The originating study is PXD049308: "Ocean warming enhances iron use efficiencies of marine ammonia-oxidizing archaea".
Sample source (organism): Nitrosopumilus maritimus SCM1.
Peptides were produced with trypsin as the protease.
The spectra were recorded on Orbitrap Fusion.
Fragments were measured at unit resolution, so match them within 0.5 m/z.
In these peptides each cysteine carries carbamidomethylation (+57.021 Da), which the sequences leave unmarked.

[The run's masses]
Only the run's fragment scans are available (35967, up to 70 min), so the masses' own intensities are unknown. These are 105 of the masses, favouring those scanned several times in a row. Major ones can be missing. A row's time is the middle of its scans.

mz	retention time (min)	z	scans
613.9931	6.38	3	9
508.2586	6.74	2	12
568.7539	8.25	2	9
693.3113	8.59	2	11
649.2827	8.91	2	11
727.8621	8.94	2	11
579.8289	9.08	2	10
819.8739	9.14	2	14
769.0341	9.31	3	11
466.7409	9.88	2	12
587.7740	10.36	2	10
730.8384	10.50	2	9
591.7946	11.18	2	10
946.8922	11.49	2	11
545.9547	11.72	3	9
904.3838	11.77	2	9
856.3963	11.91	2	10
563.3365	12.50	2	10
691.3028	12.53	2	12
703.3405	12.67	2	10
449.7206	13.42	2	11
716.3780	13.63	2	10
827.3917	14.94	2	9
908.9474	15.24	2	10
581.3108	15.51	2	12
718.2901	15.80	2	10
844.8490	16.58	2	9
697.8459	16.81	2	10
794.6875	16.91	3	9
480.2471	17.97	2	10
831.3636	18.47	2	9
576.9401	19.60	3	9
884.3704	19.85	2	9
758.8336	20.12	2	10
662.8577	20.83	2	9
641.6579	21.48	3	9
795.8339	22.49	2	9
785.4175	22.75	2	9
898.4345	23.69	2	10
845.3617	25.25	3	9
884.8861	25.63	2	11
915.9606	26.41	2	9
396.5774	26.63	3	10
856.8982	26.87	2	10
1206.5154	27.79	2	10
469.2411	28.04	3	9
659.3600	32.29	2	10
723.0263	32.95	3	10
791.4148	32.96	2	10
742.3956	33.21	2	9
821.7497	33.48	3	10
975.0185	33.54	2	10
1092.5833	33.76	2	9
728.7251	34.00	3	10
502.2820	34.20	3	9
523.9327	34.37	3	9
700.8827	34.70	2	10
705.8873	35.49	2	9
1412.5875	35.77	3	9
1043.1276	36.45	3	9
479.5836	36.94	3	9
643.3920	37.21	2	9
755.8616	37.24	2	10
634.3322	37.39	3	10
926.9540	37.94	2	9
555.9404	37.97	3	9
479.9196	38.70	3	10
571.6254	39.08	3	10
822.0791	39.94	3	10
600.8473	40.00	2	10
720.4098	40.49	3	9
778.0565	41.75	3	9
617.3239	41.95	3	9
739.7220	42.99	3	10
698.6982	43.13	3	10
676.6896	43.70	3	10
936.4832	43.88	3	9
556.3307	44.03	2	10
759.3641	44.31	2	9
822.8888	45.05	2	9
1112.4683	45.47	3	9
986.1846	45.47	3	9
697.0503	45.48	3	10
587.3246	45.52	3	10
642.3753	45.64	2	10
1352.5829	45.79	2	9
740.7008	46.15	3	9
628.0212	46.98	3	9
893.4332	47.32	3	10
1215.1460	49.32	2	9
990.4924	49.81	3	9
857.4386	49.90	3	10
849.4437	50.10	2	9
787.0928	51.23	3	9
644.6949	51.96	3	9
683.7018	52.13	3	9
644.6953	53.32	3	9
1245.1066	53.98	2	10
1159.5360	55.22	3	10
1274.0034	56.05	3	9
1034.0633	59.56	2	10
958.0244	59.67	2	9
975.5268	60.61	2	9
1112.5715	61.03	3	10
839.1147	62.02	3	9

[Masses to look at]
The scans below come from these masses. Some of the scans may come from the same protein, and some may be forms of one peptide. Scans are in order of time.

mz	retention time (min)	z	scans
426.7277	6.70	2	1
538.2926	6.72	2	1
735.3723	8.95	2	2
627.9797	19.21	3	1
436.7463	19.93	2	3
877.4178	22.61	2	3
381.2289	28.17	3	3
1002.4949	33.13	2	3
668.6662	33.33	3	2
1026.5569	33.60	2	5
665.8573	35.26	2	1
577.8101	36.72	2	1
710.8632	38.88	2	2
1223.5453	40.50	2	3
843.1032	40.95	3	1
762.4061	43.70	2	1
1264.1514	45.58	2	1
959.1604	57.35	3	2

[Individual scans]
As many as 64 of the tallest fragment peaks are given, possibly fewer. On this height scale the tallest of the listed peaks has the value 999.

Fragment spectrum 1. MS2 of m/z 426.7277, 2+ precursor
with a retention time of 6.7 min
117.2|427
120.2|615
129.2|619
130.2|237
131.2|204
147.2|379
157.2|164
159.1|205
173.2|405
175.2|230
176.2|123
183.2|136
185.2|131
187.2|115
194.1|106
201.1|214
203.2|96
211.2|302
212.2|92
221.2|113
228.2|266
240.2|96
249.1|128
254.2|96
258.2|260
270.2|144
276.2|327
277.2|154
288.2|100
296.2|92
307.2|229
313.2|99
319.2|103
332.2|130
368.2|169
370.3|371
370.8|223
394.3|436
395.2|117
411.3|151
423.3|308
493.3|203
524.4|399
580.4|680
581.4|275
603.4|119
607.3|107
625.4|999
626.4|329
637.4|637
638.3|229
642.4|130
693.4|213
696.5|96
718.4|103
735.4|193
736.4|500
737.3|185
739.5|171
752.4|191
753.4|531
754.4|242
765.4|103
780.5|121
Proposed peptide: VQTTFEK (prob. 99%)
Protein: Phosphoglucomutase/phosphomannomutase alpha/beta/alpha domain I (Nmar_1447, A9A3T1)
Fragment annotation: 120.2 F immonium; 129.2 y1-18; 147.2 y1; 211.2 b2-17; 228.2 b2; 258.2 y2-18; 276.2 y2; 313.2 y5(2+); 423.3 y3; 524.4 y4; 607.3 y5-18; 625.4 y5; 626.4 y5+i; 735.4 y6-18; 753.4 y6; 754.4 y6+i

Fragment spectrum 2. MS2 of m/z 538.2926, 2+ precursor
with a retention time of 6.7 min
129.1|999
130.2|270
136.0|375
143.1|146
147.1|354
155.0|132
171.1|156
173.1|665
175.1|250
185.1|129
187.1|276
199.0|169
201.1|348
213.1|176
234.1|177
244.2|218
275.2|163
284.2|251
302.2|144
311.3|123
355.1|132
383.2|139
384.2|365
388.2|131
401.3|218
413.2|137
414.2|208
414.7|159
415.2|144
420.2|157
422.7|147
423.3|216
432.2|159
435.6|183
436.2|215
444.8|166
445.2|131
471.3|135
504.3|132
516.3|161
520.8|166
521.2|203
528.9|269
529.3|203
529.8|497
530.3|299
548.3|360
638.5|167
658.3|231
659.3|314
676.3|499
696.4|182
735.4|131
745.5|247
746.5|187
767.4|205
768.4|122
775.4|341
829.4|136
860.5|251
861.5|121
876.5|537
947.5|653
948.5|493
Proposed peptide: KSNTEDIIR (prob. 99%)
Protein: Phosphoglucomutase/phosphomannomutase alpha/beta/alpha domain I (Nmar_1447, A9A3T1)
Fragment annotation: 175.1 y1; 199.0 b2-17; 302.2 a3; 383.2 y3-18; 401.3 y3; 413.2 b4-18; 414.2 b4-17; 516.3 y4; 529.3 precursor-18(2+); 658.3 b6-17; 860.5 y7; 861.5 y7+i; 947.5 y8; 948.5 y8+i

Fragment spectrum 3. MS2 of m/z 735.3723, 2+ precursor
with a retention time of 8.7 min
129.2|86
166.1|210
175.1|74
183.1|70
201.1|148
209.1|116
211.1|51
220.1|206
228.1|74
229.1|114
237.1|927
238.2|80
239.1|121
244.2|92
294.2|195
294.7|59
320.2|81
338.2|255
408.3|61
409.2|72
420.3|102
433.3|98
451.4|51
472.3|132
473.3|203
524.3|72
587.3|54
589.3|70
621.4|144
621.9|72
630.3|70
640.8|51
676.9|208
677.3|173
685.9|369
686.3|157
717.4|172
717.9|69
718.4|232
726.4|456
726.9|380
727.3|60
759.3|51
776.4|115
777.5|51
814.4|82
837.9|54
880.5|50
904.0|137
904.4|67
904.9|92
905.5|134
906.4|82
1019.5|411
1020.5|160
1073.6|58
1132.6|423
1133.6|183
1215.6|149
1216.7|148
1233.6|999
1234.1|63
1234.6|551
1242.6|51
Proposed peptide: VHTINENLEGSTR (prob. 99%)
Protein: Phosphoglucomutase/phosphomannomutase alpha/beta/alpha domain I (Nmar_1447, A9A3T1)
Fragment annotation: 175.1 y1; 209.1 a2; 220.1 b2-17; 237.1 b2; 320.2 b3-18; 338.2 b3; 420.3 y4; 433.3 b4-18; 451.4 b4; 676.9 y12-18(2+); 677.3 b6-17; 685.9 y12(2+); 726.4 precursor-18(2+); 759.3 y7-17; 776.4 y7; 777.5 y7+i; 904.4 b8-17; 905.5 y8; 906.4 y8+i; 1019.5 y9; 1020.5 y9+i; 1132.6 y10; 1133.6 y10+i; 1215.6 y11-18; 1233.6 y11

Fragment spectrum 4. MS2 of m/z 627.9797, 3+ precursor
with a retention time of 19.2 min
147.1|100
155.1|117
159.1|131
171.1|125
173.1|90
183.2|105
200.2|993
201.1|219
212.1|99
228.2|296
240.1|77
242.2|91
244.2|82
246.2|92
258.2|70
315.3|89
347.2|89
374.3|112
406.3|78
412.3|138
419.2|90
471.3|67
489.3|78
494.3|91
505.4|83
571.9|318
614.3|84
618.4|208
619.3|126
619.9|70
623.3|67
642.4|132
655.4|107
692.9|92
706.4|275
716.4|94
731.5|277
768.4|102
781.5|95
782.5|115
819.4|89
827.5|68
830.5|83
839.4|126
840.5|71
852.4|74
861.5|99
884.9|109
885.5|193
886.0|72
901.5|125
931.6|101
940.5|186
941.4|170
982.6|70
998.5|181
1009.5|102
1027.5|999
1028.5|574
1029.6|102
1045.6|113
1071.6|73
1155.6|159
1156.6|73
Proposed peptide: IGAEQDISSSYIEDARK (prob. 90%)
Protein: Phosphoglucomutase/phosphomannomutase alpha/beta/alpha domain I (Nmar_1447, A9A3T1)
Fragment annotation: 147.1 y1; 171.1 b2; 242.2 b3; 374.3 y3; 489.3 y4; 614.3 b6; 618.4 y5; 731.5 y6; 781.5 b15-18(2+); 884.9 y16(2+); 901.5 b9; 1155.6 y10; 1156.6 y10+i

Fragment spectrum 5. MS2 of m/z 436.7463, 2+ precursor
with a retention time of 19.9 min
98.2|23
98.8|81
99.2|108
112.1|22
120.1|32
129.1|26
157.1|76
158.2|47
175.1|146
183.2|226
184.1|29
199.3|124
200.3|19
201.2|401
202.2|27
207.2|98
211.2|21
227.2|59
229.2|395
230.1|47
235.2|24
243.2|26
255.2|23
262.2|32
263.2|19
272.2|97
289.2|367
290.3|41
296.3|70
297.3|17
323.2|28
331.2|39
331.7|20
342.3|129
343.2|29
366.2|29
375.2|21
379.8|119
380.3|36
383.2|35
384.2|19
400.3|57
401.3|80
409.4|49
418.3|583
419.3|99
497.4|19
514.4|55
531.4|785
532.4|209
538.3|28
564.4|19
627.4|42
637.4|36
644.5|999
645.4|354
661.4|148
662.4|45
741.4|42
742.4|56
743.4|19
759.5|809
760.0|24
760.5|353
Proposed peptide: LDLLENR (prob. 99%)
Protein: Uncharacterized protein (Nmar_0999, A9A3G3)
Fragment annotation: 175.1 y1; 201.2 a2; 211.2 b2-18; 229.2 b2; 272.2 y2-17; 289.2 y2; 342.3 b3; 380.3 y6(2+); 400.3 y3-18; 401.3 y3-17; 418.3 y3; 419.3 y3+i; 514.4 y4-17; 531.4 y4; 532.4 y4+i; 627.4 y5-17; 644.5 y5; 645.4 y5+i; 741.4 y6-18; 742.4 y6-17; 743.4 y6-17+i; 759.5 y6

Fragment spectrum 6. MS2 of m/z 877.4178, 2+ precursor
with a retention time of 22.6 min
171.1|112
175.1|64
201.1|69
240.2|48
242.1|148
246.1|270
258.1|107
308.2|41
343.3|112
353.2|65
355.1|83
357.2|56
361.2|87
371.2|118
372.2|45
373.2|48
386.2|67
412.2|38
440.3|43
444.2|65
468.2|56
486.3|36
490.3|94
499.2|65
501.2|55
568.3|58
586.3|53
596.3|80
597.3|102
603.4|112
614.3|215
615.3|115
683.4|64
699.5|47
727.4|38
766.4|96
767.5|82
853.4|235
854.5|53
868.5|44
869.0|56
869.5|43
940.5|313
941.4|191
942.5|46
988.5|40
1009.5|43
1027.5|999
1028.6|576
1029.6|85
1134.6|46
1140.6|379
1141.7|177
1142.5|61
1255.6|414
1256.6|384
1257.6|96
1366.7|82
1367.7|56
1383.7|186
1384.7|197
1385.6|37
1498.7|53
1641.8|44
Compared with scan 4, the neutral mass is about 128.10 Da lighter. Shared peaks include that scan's b2, b3 and b6. Shifted by that mass: scan 4's y3 to 246.1 (y2 here), y4 to 361.2 (y3 here), y5 to 490.3 (y4 here), y6 to 603.4 (y5 here), y10 to 1027.5 (y9 here).
Proposed peptide: IGAEQDISSSYIEDAR (prob. 99%)
Protein: Phosphoglucomutase/phosphomannomutase alpha/beta/alpha domain I (Nmar_1447, A9A3T1)
Fragment annotation: 171.1 b2; 175.1 y1; 242.1 b3; 246.1 y2; 343.3 a4; 353.2 b4-18; 361.2 y3; 371.2 b4; 490.3 y4; 499.2 b5; 596.3 b6-18; 597.3 b6-17; 603.4 y5; 614.3 b6; 615.3 b6+i; 683.4 y12-18(2+); 699.5 a7; 727.4 b7; 766.4 y6; 853.4 y7; 854.5 y7+i; 868.5 precursor-18(2+); 940.5 y8; 941.4 y8+i; 988.5 b10; 1009.5 y9-18; 1027.5 y9; 1028.6 y9+i; 1134.6 b11-17; 1140.6 y10; 1141.7 y10+i; 1255.6 y11; 1256.6 y11+i; 1366.7 y12-17; 1367.7 y12-17+i; 1383.7 y12; 1384.7 y12+i

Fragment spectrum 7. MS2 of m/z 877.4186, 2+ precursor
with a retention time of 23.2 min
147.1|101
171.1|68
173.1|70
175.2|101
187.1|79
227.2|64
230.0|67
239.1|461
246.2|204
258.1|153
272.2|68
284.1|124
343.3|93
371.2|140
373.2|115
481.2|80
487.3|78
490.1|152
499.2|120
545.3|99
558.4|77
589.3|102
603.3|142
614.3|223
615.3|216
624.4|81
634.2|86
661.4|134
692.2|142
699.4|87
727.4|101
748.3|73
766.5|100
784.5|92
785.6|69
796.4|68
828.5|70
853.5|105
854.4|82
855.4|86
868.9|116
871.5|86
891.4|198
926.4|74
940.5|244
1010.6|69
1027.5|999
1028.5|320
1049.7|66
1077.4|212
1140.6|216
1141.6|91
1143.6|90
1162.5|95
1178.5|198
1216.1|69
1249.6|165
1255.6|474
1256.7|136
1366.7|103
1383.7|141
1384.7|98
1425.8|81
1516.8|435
Same precursor as scan 6. The peaks in common include scan 6's y5, y6, y7, y8, y9, y10, y11 and y12.
Proposed peptide: IGAEQDISSSYIEDAR (prob. 99%)
Protein: Phosphoglucomutase/phosphomannomutase alpha/beta/alpha domain I (Nmar_1447, A9A3T1)
Fragment annotation: 171.1 b2; 175.2 y1; 246.2 y2; 343.3 a4; 371.2 b4; 481.2 b5-18; 499.2 b5; 603.3 y5; 614.3 b6; 699.4 a7; 727.4 b7; 748.3 y6-18; 766.5 y6; 796.4 b8-18; 853.5 y7; 940.5 y8; 1010.6 y9-17; 1027.5 y9; 1028.5 y9+i; 1140.6 y10; 1141.6 y10+i; 1255.6 y11; 1256.7 y11+i; 1366.7 y12-17; 1383.7 y12; 1384.7 y12+i

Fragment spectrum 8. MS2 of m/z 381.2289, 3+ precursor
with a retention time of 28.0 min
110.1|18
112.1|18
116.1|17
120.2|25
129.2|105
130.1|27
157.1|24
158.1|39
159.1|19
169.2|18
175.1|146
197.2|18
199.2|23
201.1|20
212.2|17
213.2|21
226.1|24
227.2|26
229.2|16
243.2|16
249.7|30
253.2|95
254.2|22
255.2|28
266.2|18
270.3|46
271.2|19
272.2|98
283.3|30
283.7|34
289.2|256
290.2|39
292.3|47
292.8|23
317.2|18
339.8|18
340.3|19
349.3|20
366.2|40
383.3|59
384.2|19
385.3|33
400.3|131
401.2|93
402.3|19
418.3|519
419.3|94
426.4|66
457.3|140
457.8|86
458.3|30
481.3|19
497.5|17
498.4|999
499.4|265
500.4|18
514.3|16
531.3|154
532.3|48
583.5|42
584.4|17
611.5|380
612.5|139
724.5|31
Compared with scan 5, the neutral mass is about 269.19 Da heavier. Shared peaks include that scan's y1, y2, y3 and y4. Moved by the same mass: that scan's b2 to 498.4 (b4 here), b3 to 611.5 (b5 here).
Proposed peptide: LRLDLLENR (prob. 99%)
Protein: Uncharacterized protein (Nmar_0999, A9A3G3)
Fragment annotation: 157.1 y1-18; 158.1 y1-17; 175.1 y1; 249.7 b4(2+); 253.2 b2-17; 270.3 b2; 272.2 y2-17; 289.2 y2; 383.3 b3; 384.2 b3+i; 400.3 y3-18; 418.3 y3; 419.3 y3+i; 498.4 b4; 499.4 b4+i; 531.3 y4; 532.3 y4+i; 611.5 b5; 612.5 b5+i; 724.5 b6

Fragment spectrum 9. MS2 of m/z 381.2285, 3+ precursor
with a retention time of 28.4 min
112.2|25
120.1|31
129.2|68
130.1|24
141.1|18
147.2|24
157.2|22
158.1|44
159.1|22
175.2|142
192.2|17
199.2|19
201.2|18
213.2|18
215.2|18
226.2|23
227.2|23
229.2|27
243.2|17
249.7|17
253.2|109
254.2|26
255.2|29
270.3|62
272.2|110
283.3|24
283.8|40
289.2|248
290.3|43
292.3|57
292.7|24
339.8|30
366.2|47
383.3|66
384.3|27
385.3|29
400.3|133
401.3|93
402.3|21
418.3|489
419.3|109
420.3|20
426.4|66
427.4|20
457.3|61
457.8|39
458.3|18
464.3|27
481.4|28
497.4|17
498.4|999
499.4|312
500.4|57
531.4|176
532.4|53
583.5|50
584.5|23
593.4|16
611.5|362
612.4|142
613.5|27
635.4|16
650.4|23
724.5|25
The same precursor as scan 8 and at about the same time. The peaks in common include scan 8's b3, b4, b5, b6, y1, y2, y3 and y4.
Proposed peptide: LRLDLLENR (prob. 99%)
Protein: Uncharacterized protein (Nmar_0999, A9A3G3)
Fragment annotation: 157.2 y1-18; 158.1 y1-17; 175.2 y1; 253.2 b2-17; 270.3 b2; 272.2 y2-17; 289.2 y2; 383.3 b3; 400.3 y3-18; 418.3 y3; 419.3 y3+i; 498.4 b4; 499.4 b4+i; 531.4 y4; 532.4 y4+i; 611.5 b5; 612.4 b5+i; 724.5 b6

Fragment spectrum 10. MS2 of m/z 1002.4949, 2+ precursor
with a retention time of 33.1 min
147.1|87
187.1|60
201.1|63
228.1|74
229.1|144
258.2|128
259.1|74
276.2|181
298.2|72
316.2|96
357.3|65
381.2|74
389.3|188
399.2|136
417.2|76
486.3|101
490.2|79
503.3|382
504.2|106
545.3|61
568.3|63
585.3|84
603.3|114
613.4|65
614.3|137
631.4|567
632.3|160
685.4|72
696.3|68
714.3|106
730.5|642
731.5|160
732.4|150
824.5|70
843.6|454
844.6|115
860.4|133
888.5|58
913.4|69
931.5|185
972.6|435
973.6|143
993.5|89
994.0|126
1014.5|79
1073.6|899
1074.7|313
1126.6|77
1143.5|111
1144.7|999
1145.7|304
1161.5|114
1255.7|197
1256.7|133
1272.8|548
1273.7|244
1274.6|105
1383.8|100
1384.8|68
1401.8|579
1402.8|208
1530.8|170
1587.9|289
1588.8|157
Proposed peptide: LDSTGEEQATEIVQNIEK (prob. 99%)
Protein: Uncharacterized protein (Nmar_0999, A9A3G3)
Fragment annotation: 147.1 y1; 201.1 a2; 229.1 b2; 258.2 y2-18; 276.2 y2; 298.2 b3-18; 316.2 b3; 389.3 y3; 399.2 b4-18; 417.2 b4; 486.3 y4-17; 503.3 y4; 504.2 y4+i; 585.3 b6-18; 603.3 b6; 613.4 y5-18; 614.3 y5-17; 631.4 y5; 632.3 y5+i; 714.3 b7-18; 730.5 y6; 731.5 y6+i; 732.4 b7; 843.6 y7; 844.6 y7+i; 860.4 b8; 888.5 y16(2+); 913.4 b9-18; 931.5 b9; 972.6 y8; 973.6 y8+i; 993.5 precursor-18(2+); 1014.5 b10-18; 1073.6 y9; 1074.7 y9+i; 1126.6 y10-18; 1143.5 b11-18; 1144.7 y10; 1145.7 y10+i; 1161.5 b11; 1255.7 y11-17; 1256.7 y11-17+i; 1272.8 y11; 1273.7 y11+i; 1383.8 y12-18; 1401.8 y12; 1402.8 y12+i; 1530.8 y13; 1587.9 y14; 1588.8 y14+i

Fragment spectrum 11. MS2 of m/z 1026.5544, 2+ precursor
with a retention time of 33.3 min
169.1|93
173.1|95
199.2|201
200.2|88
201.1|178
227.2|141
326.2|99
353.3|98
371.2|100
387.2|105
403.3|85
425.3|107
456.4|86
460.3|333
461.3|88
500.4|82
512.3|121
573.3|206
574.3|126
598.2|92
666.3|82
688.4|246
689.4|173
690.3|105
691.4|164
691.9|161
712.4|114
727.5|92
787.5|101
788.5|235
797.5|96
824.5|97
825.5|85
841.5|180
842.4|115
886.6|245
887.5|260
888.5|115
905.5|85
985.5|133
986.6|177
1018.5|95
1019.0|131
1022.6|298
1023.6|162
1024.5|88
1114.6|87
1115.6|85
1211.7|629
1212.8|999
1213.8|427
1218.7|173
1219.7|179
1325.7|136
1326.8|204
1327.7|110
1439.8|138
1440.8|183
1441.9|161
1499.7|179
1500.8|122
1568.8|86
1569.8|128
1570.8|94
Proposed peptide: IIGSLENNPEVVVDIGGGAAK (prob. 99%)
Protein: Phosphoglucomutase/phosphomannomutase alpha/beta/alpha domain I (Nmar_1447, A9A3T1)
Fragment annotation: 199.2 a2; 201.1 y2-17; 227.2 b2; 353.3 b4-18; 371.2 b4; 403.3 y5; 456.4 a5; 460.3 y6; 461.3 y6+i; 573.3 y7; 688.4 y8; 727.5 b7; 787.5 y9; 841.5 b8 or y17(2+); 886.6 y10; 985.5 y11; 1114.6 y12; 1211.7 y13; 1325.7 y14; 1439.8 y15; 1568.8 y16

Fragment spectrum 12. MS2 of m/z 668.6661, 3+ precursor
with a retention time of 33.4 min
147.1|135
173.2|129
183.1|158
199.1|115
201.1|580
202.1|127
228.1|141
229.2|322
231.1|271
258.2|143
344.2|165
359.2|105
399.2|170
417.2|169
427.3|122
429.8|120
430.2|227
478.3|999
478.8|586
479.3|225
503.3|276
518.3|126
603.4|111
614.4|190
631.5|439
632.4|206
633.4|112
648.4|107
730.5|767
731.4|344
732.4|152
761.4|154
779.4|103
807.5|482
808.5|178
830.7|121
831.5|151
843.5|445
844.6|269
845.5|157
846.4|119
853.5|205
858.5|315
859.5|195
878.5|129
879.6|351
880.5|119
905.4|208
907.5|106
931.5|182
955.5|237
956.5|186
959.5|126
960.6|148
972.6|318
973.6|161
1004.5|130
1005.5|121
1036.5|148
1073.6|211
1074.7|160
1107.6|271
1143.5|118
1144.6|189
Same neutral mass as scan 10, at another charge and at about the same time. The peaks in common include scan 10's y1, y4, y5, y6, y7, y8, y9 and y10.
Proposed peptide: LDSTGEEQATEIVQNIEK (prob. 99%)
Protein: Uncharacterized protein (Nmar_0999, A9A3G3)
Fragment annotation: 147.1 y1; 201.1 a2; 229.2 b2; 258.2 y2-18; 417.2 b4; 503.3 y4; 603.4 b6; 614.4 y5-17; 631.5 y5; 632.4 y5+i; 730.5 y6; 731.4 y6+i; 843.5 y7; 844.6 y7+i; 879.6 y16-18(2+); 931.5 b9; 955.5 y8-17; 972.6 y8; 973.6 y8+i; 1073.6 y9; 1074.7 y9+i; 1143.5 b11-18; 1144.6 y10

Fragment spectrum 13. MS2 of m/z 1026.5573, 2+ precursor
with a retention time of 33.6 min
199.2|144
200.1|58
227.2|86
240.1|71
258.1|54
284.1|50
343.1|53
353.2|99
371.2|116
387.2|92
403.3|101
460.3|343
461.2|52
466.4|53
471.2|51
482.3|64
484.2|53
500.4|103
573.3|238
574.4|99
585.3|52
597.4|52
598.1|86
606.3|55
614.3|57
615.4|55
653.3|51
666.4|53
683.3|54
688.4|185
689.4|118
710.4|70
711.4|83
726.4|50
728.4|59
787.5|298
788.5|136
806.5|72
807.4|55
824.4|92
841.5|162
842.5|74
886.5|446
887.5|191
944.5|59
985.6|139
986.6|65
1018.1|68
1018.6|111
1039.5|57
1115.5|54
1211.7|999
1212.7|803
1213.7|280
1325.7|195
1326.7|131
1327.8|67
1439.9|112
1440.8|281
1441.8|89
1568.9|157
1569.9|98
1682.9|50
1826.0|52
Same precursor as scan 11 and at about the same time. Shared peaks include that scan's y8, y9, y10, y11, y13, y14, y15 and y16.
Proposed peptide: IIGSLENNPEVVVDIGGGAAK (prob. 99%)
Protein: Phosphoglucomutase/phosphomannomutase alpha/beta/alpha domain I (Nmar_1447, A9A3T1)
Fragment annotation: 199.2 a2; 227.2 b2; 284.1 b3; 343.1 a4; 353.2 b4-18; 371.2 b4; 403.3 y5; 460.3 y6; 461.2 y6+i; 466.4 b5-18; 573.3 y7; 574.4 y7+i; 585.3 a6; 597.4 y13-18(2+); 606.3 y13(2+); 688.4 y8; 710.4 b7-17; 787.5 y9; 788.5 y9+i; 824.4 b8-17; 841.5 b8; 842.5 b8+i; 886.5 y10; 887.5 y10+i; 985.6 y11; 986.6 y11+i; 1039.5 a10; 1211.7 y13; 1212.7 y13+i; 1325.7 y14; 1326.7 y14+i; 1439.9 y15; 1568.9 y16; 1569.9 y16+i; 1826.0 y19

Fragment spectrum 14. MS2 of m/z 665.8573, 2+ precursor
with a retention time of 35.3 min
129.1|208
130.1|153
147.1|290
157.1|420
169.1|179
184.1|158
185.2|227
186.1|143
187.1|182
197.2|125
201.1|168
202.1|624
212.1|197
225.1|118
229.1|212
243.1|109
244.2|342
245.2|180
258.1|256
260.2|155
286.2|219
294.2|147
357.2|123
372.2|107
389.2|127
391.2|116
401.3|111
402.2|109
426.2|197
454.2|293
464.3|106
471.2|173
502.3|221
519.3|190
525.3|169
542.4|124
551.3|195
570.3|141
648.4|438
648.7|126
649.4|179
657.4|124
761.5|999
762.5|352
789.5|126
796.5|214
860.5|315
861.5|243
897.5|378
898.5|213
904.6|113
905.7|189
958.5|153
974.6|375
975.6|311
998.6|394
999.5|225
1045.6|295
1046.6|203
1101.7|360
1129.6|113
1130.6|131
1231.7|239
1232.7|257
Proposed peptide: VGEANVIEQMIK (prob. 99%)
Protein: Phosphoglucomutase/phosphomannomutase alpha/beta/alpha domain I (Nmar_1447, A9A3T1)
Fragment annotation: 129.1 a2 or y1-18; 147.1 y1; 157.1 b2; 258.1 a3; 260.2 y2; 286.2 b3; 357.2 b4; 391.2 y3; 454.2 b5-17; 471.2 b5; 502.3 y4-17; 519.3 y4; 542.4 a6; 570.3 b6; 648.4 y5; 761.5 y6; 762.5 y6+i; 860.5 y7; 974.6 y8; 1045.6 y9; 1046.6 y9+i; 1231.7 y11

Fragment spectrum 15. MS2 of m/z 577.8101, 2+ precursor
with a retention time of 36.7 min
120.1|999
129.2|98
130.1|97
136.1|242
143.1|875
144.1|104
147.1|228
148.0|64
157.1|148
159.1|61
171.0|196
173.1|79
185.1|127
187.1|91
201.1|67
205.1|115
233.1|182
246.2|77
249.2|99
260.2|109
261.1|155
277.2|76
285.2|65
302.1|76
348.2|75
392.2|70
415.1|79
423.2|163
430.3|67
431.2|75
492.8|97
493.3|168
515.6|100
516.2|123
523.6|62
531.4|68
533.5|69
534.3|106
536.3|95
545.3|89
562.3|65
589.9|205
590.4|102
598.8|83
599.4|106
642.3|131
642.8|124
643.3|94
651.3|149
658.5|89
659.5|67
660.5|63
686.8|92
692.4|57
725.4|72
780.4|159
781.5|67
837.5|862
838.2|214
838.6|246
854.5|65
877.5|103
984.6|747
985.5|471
Proposed peptide: GIFGEDLYLK (prob. 99%)
Protein: Phosphoglucomutase/phosphomannomutase alpha/beta/alpha domain I (Nmar_1447, A9A3T1)
Fragment annotation: 120.1 F immonium; 129.2 y1-18; 136.1 Y immonium; 143.1 a2; 147.1 y1; 171.0 b2; 260.2 y2; 423.2 y3; 492.8 y8(2+); 536.3 y4; 651.3 y5; 780.4 y6; 781.5 y6+i; 837.5 y7; 877.5 b8-18; 984.6 y8; 985.5 y8+i

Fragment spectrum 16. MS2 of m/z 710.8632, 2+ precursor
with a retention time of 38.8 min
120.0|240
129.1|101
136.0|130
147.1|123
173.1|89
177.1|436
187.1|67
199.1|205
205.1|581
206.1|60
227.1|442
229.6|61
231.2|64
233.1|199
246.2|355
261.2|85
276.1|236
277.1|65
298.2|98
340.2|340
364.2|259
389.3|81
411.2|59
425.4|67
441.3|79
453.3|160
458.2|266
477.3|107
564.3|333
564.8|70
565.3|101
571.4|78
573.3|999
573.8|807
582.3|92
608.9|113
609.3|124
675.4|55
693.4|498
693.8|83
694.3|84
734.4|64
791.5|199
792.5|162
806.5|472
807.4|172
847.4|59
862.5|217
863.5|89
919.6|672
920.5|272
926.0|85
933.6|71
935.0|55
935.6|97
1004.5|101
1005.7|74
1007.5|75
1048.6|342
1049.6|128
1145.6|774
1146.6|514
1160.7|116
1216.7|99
Proposed peptide: GFAPELLESIGCK (prob. 99%)
Protein: Phosphoglucomutase/phosphomannomutase alpha/beta/alpha domain I (Nmar_1447, A9A3T1)
Fragment annotation: 120.0 F immonium; 129.1 y1-18; 147.1 y1; 177.1 a2; 187.1 b2-18; 205.1 b2; 276.1 b3; 364.2 y3; 477.3 y4; 564.3 y5; 573.3 y10(2+); 608.9 y11(2+); 675.4 y6-18; 693.4 y6; 806.5 y7; 807.4 y7+i; 919.6 y8; 920.5 y8+i; 1048.6 y9; 1049.6 y9+i; 1145.6 y10; 1146.6 y10+i; 1216.7 y11

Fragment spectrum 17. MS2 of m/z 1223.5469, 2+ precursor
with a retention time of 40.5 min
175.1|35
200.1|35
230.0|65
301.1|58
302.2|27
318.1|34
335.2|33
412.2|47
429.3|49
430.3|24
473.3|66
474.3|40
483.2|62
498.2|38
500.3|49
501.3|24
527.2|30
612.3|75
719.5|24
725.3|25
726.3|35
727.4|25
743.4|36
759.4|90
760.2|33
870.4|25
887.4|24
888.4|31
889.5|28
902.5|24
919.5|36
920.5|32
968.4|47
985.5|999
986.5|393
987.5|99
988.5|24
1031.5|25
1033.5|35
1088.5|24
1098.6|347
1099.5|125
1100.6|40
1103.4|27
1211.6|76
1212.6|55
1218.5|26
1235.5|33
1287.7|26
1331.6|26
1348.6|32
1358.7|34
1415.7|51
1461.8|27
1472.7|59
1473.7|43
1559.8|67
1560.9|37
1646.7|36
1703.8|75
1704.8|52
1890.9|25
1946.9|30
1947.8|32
Proposed peptide: DNAQAGGEGSSGGFILPEFNYCR (prob. 99%)
Protein: Phosphoglucomutase/phosphomannomutase alpha/beta/alpha domain I (Nmar_1447, A9A3T1)
Fragment annotation: 175.1 y1; 230.0 b2; 301.1 b3; 318.1 y2-17; 335.2 y2; 412.2 b4-17; 429.3 b4; 483.2 b5-17; 498.2 y3; 500.3 b5; 612.3 y4; 725.3 b8-18; 726.3 b8-17; 743.4 b8; 759.4 y5; 887.4 b10; 888.4 y6; 968.4 y7-17; 985.5 y7; 986.5 y7+i; 1031.5 b12; 1088.5 b13; 1098.6 y8; 1099.5 y8+i; 1211.6 y9; 1212.6 y9+i; 1218.5 b14-17; 1235.5 b14; 1331.6 b15-17; 1348.6 b15; 1358.7 y10; 1415.7 y11; 1461.8 b16; 1472.7 y12; 1473.7 y12+i; 1559.8 y13; 1560.9 y13+i; 1646.7 y14; 1703.8 y15; 1704.8 y15+i; 1946.9 y18; 1947.8 y18+i

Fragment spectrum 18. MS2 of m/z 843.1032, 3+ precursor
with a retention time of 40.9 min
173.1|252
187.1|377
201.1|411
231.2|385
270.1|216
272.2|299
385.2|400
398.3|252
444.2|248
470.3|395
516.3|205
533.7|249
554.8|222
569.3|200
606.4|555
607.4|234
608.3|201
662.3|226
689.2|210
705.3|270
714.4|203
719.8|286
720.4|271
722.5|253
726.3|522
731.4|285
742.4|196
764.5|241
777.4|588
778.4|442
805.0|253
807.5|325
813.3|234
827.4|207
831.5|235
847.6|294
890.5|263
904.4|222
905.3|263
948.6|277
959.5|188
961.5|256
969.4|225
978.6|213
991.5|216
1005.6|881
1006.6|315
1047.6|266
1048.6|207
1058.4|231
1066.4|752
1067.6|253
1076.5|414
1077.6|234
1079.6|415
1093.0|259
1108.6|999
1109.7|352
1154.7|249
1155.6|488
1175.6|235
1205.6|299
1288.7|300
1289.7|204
Proposed peptide: SQQNSLIYPTGYMANLGSISAIAK (prob. 60%) or another sequence or form (prob. 40%)
Protein: 8-amino-7-oxononanoate synthase (Nmar_0819, A9A5K4), if the peptide is right
Fragment annotation: 742.4 b13(2+); 1093.0 y21(2+); 1155.6 b22(2+); 1175.6 y12

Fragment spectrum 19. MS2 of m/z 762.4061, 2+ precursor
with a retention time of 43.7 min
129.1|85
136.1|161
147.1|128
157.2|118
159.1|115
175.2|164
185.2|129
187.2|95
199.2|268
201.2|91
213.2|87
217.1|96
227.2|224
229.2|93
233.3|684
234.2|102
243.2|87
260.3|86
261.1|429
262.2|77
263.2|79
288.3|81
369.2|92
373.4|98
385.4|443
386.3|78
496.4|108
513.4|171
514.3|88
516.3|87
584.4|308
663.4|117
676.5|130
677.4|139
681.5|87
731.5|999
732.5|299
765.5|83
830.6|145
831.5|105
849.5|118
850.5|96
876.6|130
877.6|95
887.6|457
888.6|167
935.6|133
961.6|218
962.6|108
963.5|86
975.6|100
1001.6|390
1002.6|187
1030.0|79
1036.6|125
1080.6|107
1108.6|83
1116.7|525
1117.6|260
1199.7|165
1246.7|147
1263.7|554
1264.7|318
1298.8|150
Proposed peptide: FLFDNGVFAQPIR (prob. 99%)
Protein: 8-amino-7-oxononanoate synthase (Nmar_0819, A9A5K4)
Fragment annotation: 157.2 y1-18; 175.2 y1; 233.3 a2; 243.2 b2-18; 261.1 b2; 288.3 y2; 385.4 y3; 386.3 y3+i; 496.4 y4-17; 513.4 y4; 584.4 y5; 677.4 b6-17; 731.5 y6; 732.5 y6+i; 765.5 a7; 830.6 y7; 887.6 y8; 888.6 y8+i; 1001.6 y9; 1002.6 y9+i; 1116.7 y10; 1117.6 y10+i; 1246.7 y11-17; 1263.7 y11; 1264.7 y11+i

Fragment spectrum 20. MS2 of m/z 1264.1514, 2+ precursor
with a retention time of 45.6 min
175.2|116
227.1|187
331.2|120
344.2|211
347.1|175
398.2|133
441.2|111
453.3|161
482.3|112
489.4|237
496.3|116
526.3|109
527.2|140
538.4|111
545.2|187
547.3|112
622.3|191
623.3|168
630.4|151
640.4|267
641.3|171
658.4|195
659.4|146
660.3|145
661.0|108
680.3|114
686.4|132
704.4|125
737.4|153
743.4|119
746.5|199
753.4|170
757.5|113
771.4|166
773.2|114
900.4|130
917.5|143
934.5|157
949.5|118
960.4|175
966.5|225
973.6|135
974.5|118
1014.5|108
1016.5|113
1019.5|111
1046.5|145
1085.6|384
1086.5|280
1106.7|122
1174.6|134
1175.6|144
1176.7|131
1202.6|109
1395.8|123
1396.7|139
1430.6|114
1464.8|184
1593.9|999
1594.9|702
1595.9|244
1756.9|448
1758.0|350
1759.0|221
Proposed peptide: SQQNSLIYPTGYMANLGSISAIAK (prob. 90%)
Protein: 8-amino-7-oxononanoate synthase (Nmar_0819, A9A5K4)
Fragment annotation: 331.2 y3; 344.2 b3; 441.2 b4-17; 489.4 y5; 527.2 b5-18; 545.2 b5; 630.4 a6; 640.4 b6-18; 658.4 b6; 661.0 y13-18(2+); 743.4 a7; 746.5 y8; 753.4 b7-18; 771.4 b7; 917.5 b8-17; 934.5 b8; 973.6 y10; 1014.5 b9-17; 1175.6 y12; 1176.7 y12+i; 1395.8 y14; 1593.9 y16; 1594.9 y16+i; 1756.9 y17; 1758.0 y17+i

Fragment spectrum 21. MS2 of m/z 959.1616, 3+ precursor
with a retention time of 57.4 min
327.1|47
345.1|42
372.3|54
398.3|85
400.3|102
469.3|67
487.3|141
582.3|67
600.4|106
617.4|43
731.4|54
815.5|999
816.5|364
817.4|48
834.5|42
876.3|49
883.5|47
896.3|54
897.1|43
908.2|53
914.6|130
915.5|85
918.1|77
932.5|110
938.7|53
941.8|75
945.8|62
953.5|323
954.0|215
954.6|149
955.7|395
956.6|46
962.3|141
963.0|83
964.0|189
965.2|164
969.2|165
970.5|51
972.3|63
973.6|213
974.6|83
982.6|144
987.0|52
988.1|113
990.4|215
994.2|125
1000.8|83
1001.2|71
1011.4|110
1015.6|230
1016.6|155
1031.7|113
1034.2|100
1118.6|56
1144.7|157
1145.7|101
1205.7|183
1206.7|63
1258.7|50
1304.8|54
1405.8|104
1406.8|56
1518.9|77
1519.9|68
Proposed peptide: DAASAALMQNGIDVFNLETVPTPVVFR (prob. 90%)
Protein: Phosphoglucomutase/phosphomannomutase alpha/beta/alpha domain I (Nmar_1447, A9A3T1)
Fragment annotation: 327.1 b4-18; 345.1 b4; 398.3 b5-18; 469.3 b6-18; 487.3 b6; 582.3 b7-18; 600.4 b7; 617.4 y5; 731.4 b8; 815.5 y7; 816.5 y7+i; 914.6 y8; 915.5 y8+i; 953.5 precursor-18(3+); 973.6 b10; 974.6 b10+i; 1015.6 y9; 1016.6 y9+i; 1144.7 y10; 1145.7 y10+i; 1258.7 b13; 1518.9 y13; 1519.9 y13+i

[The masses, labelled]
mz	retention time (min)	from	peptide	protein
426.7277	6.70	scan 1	VQTTFEK	Phosphoglucomutase/phosphomannomutase alpha/beta/alpha domain I (A9A3T1)
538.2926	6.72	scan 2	KSNTEDIIR	Phosphoglucomutase/phosphomannomutase alpha/beta/alpha domain I (A9A3T1)
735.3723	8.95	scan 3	VHTINENLEGSTR	Phosphoglucomutase/phosphomannomutase alpha/beta/alpha domain I (A9A3T1)
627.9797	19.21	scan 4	IGAEQDISSSYIEDARK	Phosphoglucomutase/phosphomannomutase alpha/beta/alpha domain I (A9A3T1)
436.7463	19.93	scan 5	LDLLENR	Uncharacterized protein (A9A3G3)
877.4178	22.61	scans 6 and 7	IGAEQDISSSYIEDAR	Phosphoglucomutase/phosphomannomutase alpha/beta/alpha domain I (A9A3T1)
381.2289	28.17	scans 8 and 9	LRLDLLENR	Uncharacterized protein (A9A3G3)
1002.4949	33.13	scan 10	LDSTGEEQATEIVQNIEK	Uncharacterized protein (A9A3G3)
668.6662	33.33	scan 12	LDSTGEEQATEIVQNIEK	Uncharacterized protein (A9A3G3)
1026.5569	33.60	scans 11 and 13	IIGSLENNPEVVVDIGGGAAK	Phosphoglucomutase/phosphomannomutase alpha/beta/alpha domain I (A9A3T1)
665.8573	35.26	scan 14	VGEANVIEQMIK	Phosphoglucomutase/phosphomannomutase alpha/beta/alpha domain I (A9A3T1)
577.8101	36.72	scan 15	GIFGEDLYLK	Phosphoglucomutase/phosphomannomutase alpha/beta/alpha domain I (A9A3T1)
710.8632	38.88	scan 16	GFAPELLESIGCK	Phosphoglucomutase/phosphomannomutase alpha/beta/alpha domain I (A9A3T1)
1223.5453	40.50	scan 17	DNAQAGGEGSSGGFILPEFNYCR	Phosphoglucomutase/phosphomannomutase alpha/beta/alpha domain I (A9A3T1)
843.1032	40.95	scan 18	SQQNSLIYPTGYMANLGSISAIAK (uncertain)	8-amino-7-oxononanoate synthase (A9A5K4), if the peptide is right
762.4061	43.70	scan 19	FLFDNGVFAQPIR	8-amino-7-oxononanoate synthase (A9A5K4)
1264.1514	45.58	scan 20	SQQNSLIYPTGYMANLGSISAIAK	8-amino-7-oxononanoate synthase (A9A5K4)
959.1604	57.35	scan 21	DAASAALMQNGIDVFNLETVPTPVVFR	Phosphoglucomutase/phosphomannomutase alpha/beta/alpha domain I (A9A3T1)

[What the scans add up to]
- Scans 1, 2, 3, 4, 6, 7, 11, 13, 14, 15, 16, 17 and 21: 11 peptides of Phosphoglucomutase/phosphomannomutase alpha/beta/alpha domain I (Nmar_1447, A9A3T1). These scans cover residues 10-19, 52-78, 129-192, 280-314, 363-369 and 394-402 of its 432 residues.
- Scans 5, 8, 9, 10 and 12: 3 peptides of Uncharacterized protein (Nmar_0999, A9A3G3). These scans cover residues 367-393 of its 403 residues.
- Scans 19 and 20: 2 peptides of 8-amino-7-oxononanoate synthase (Nmar_0819, A9A5K4). These scans cover residues 88-111 and 323-335 of its 374 residues. Scan 18 may belong here too.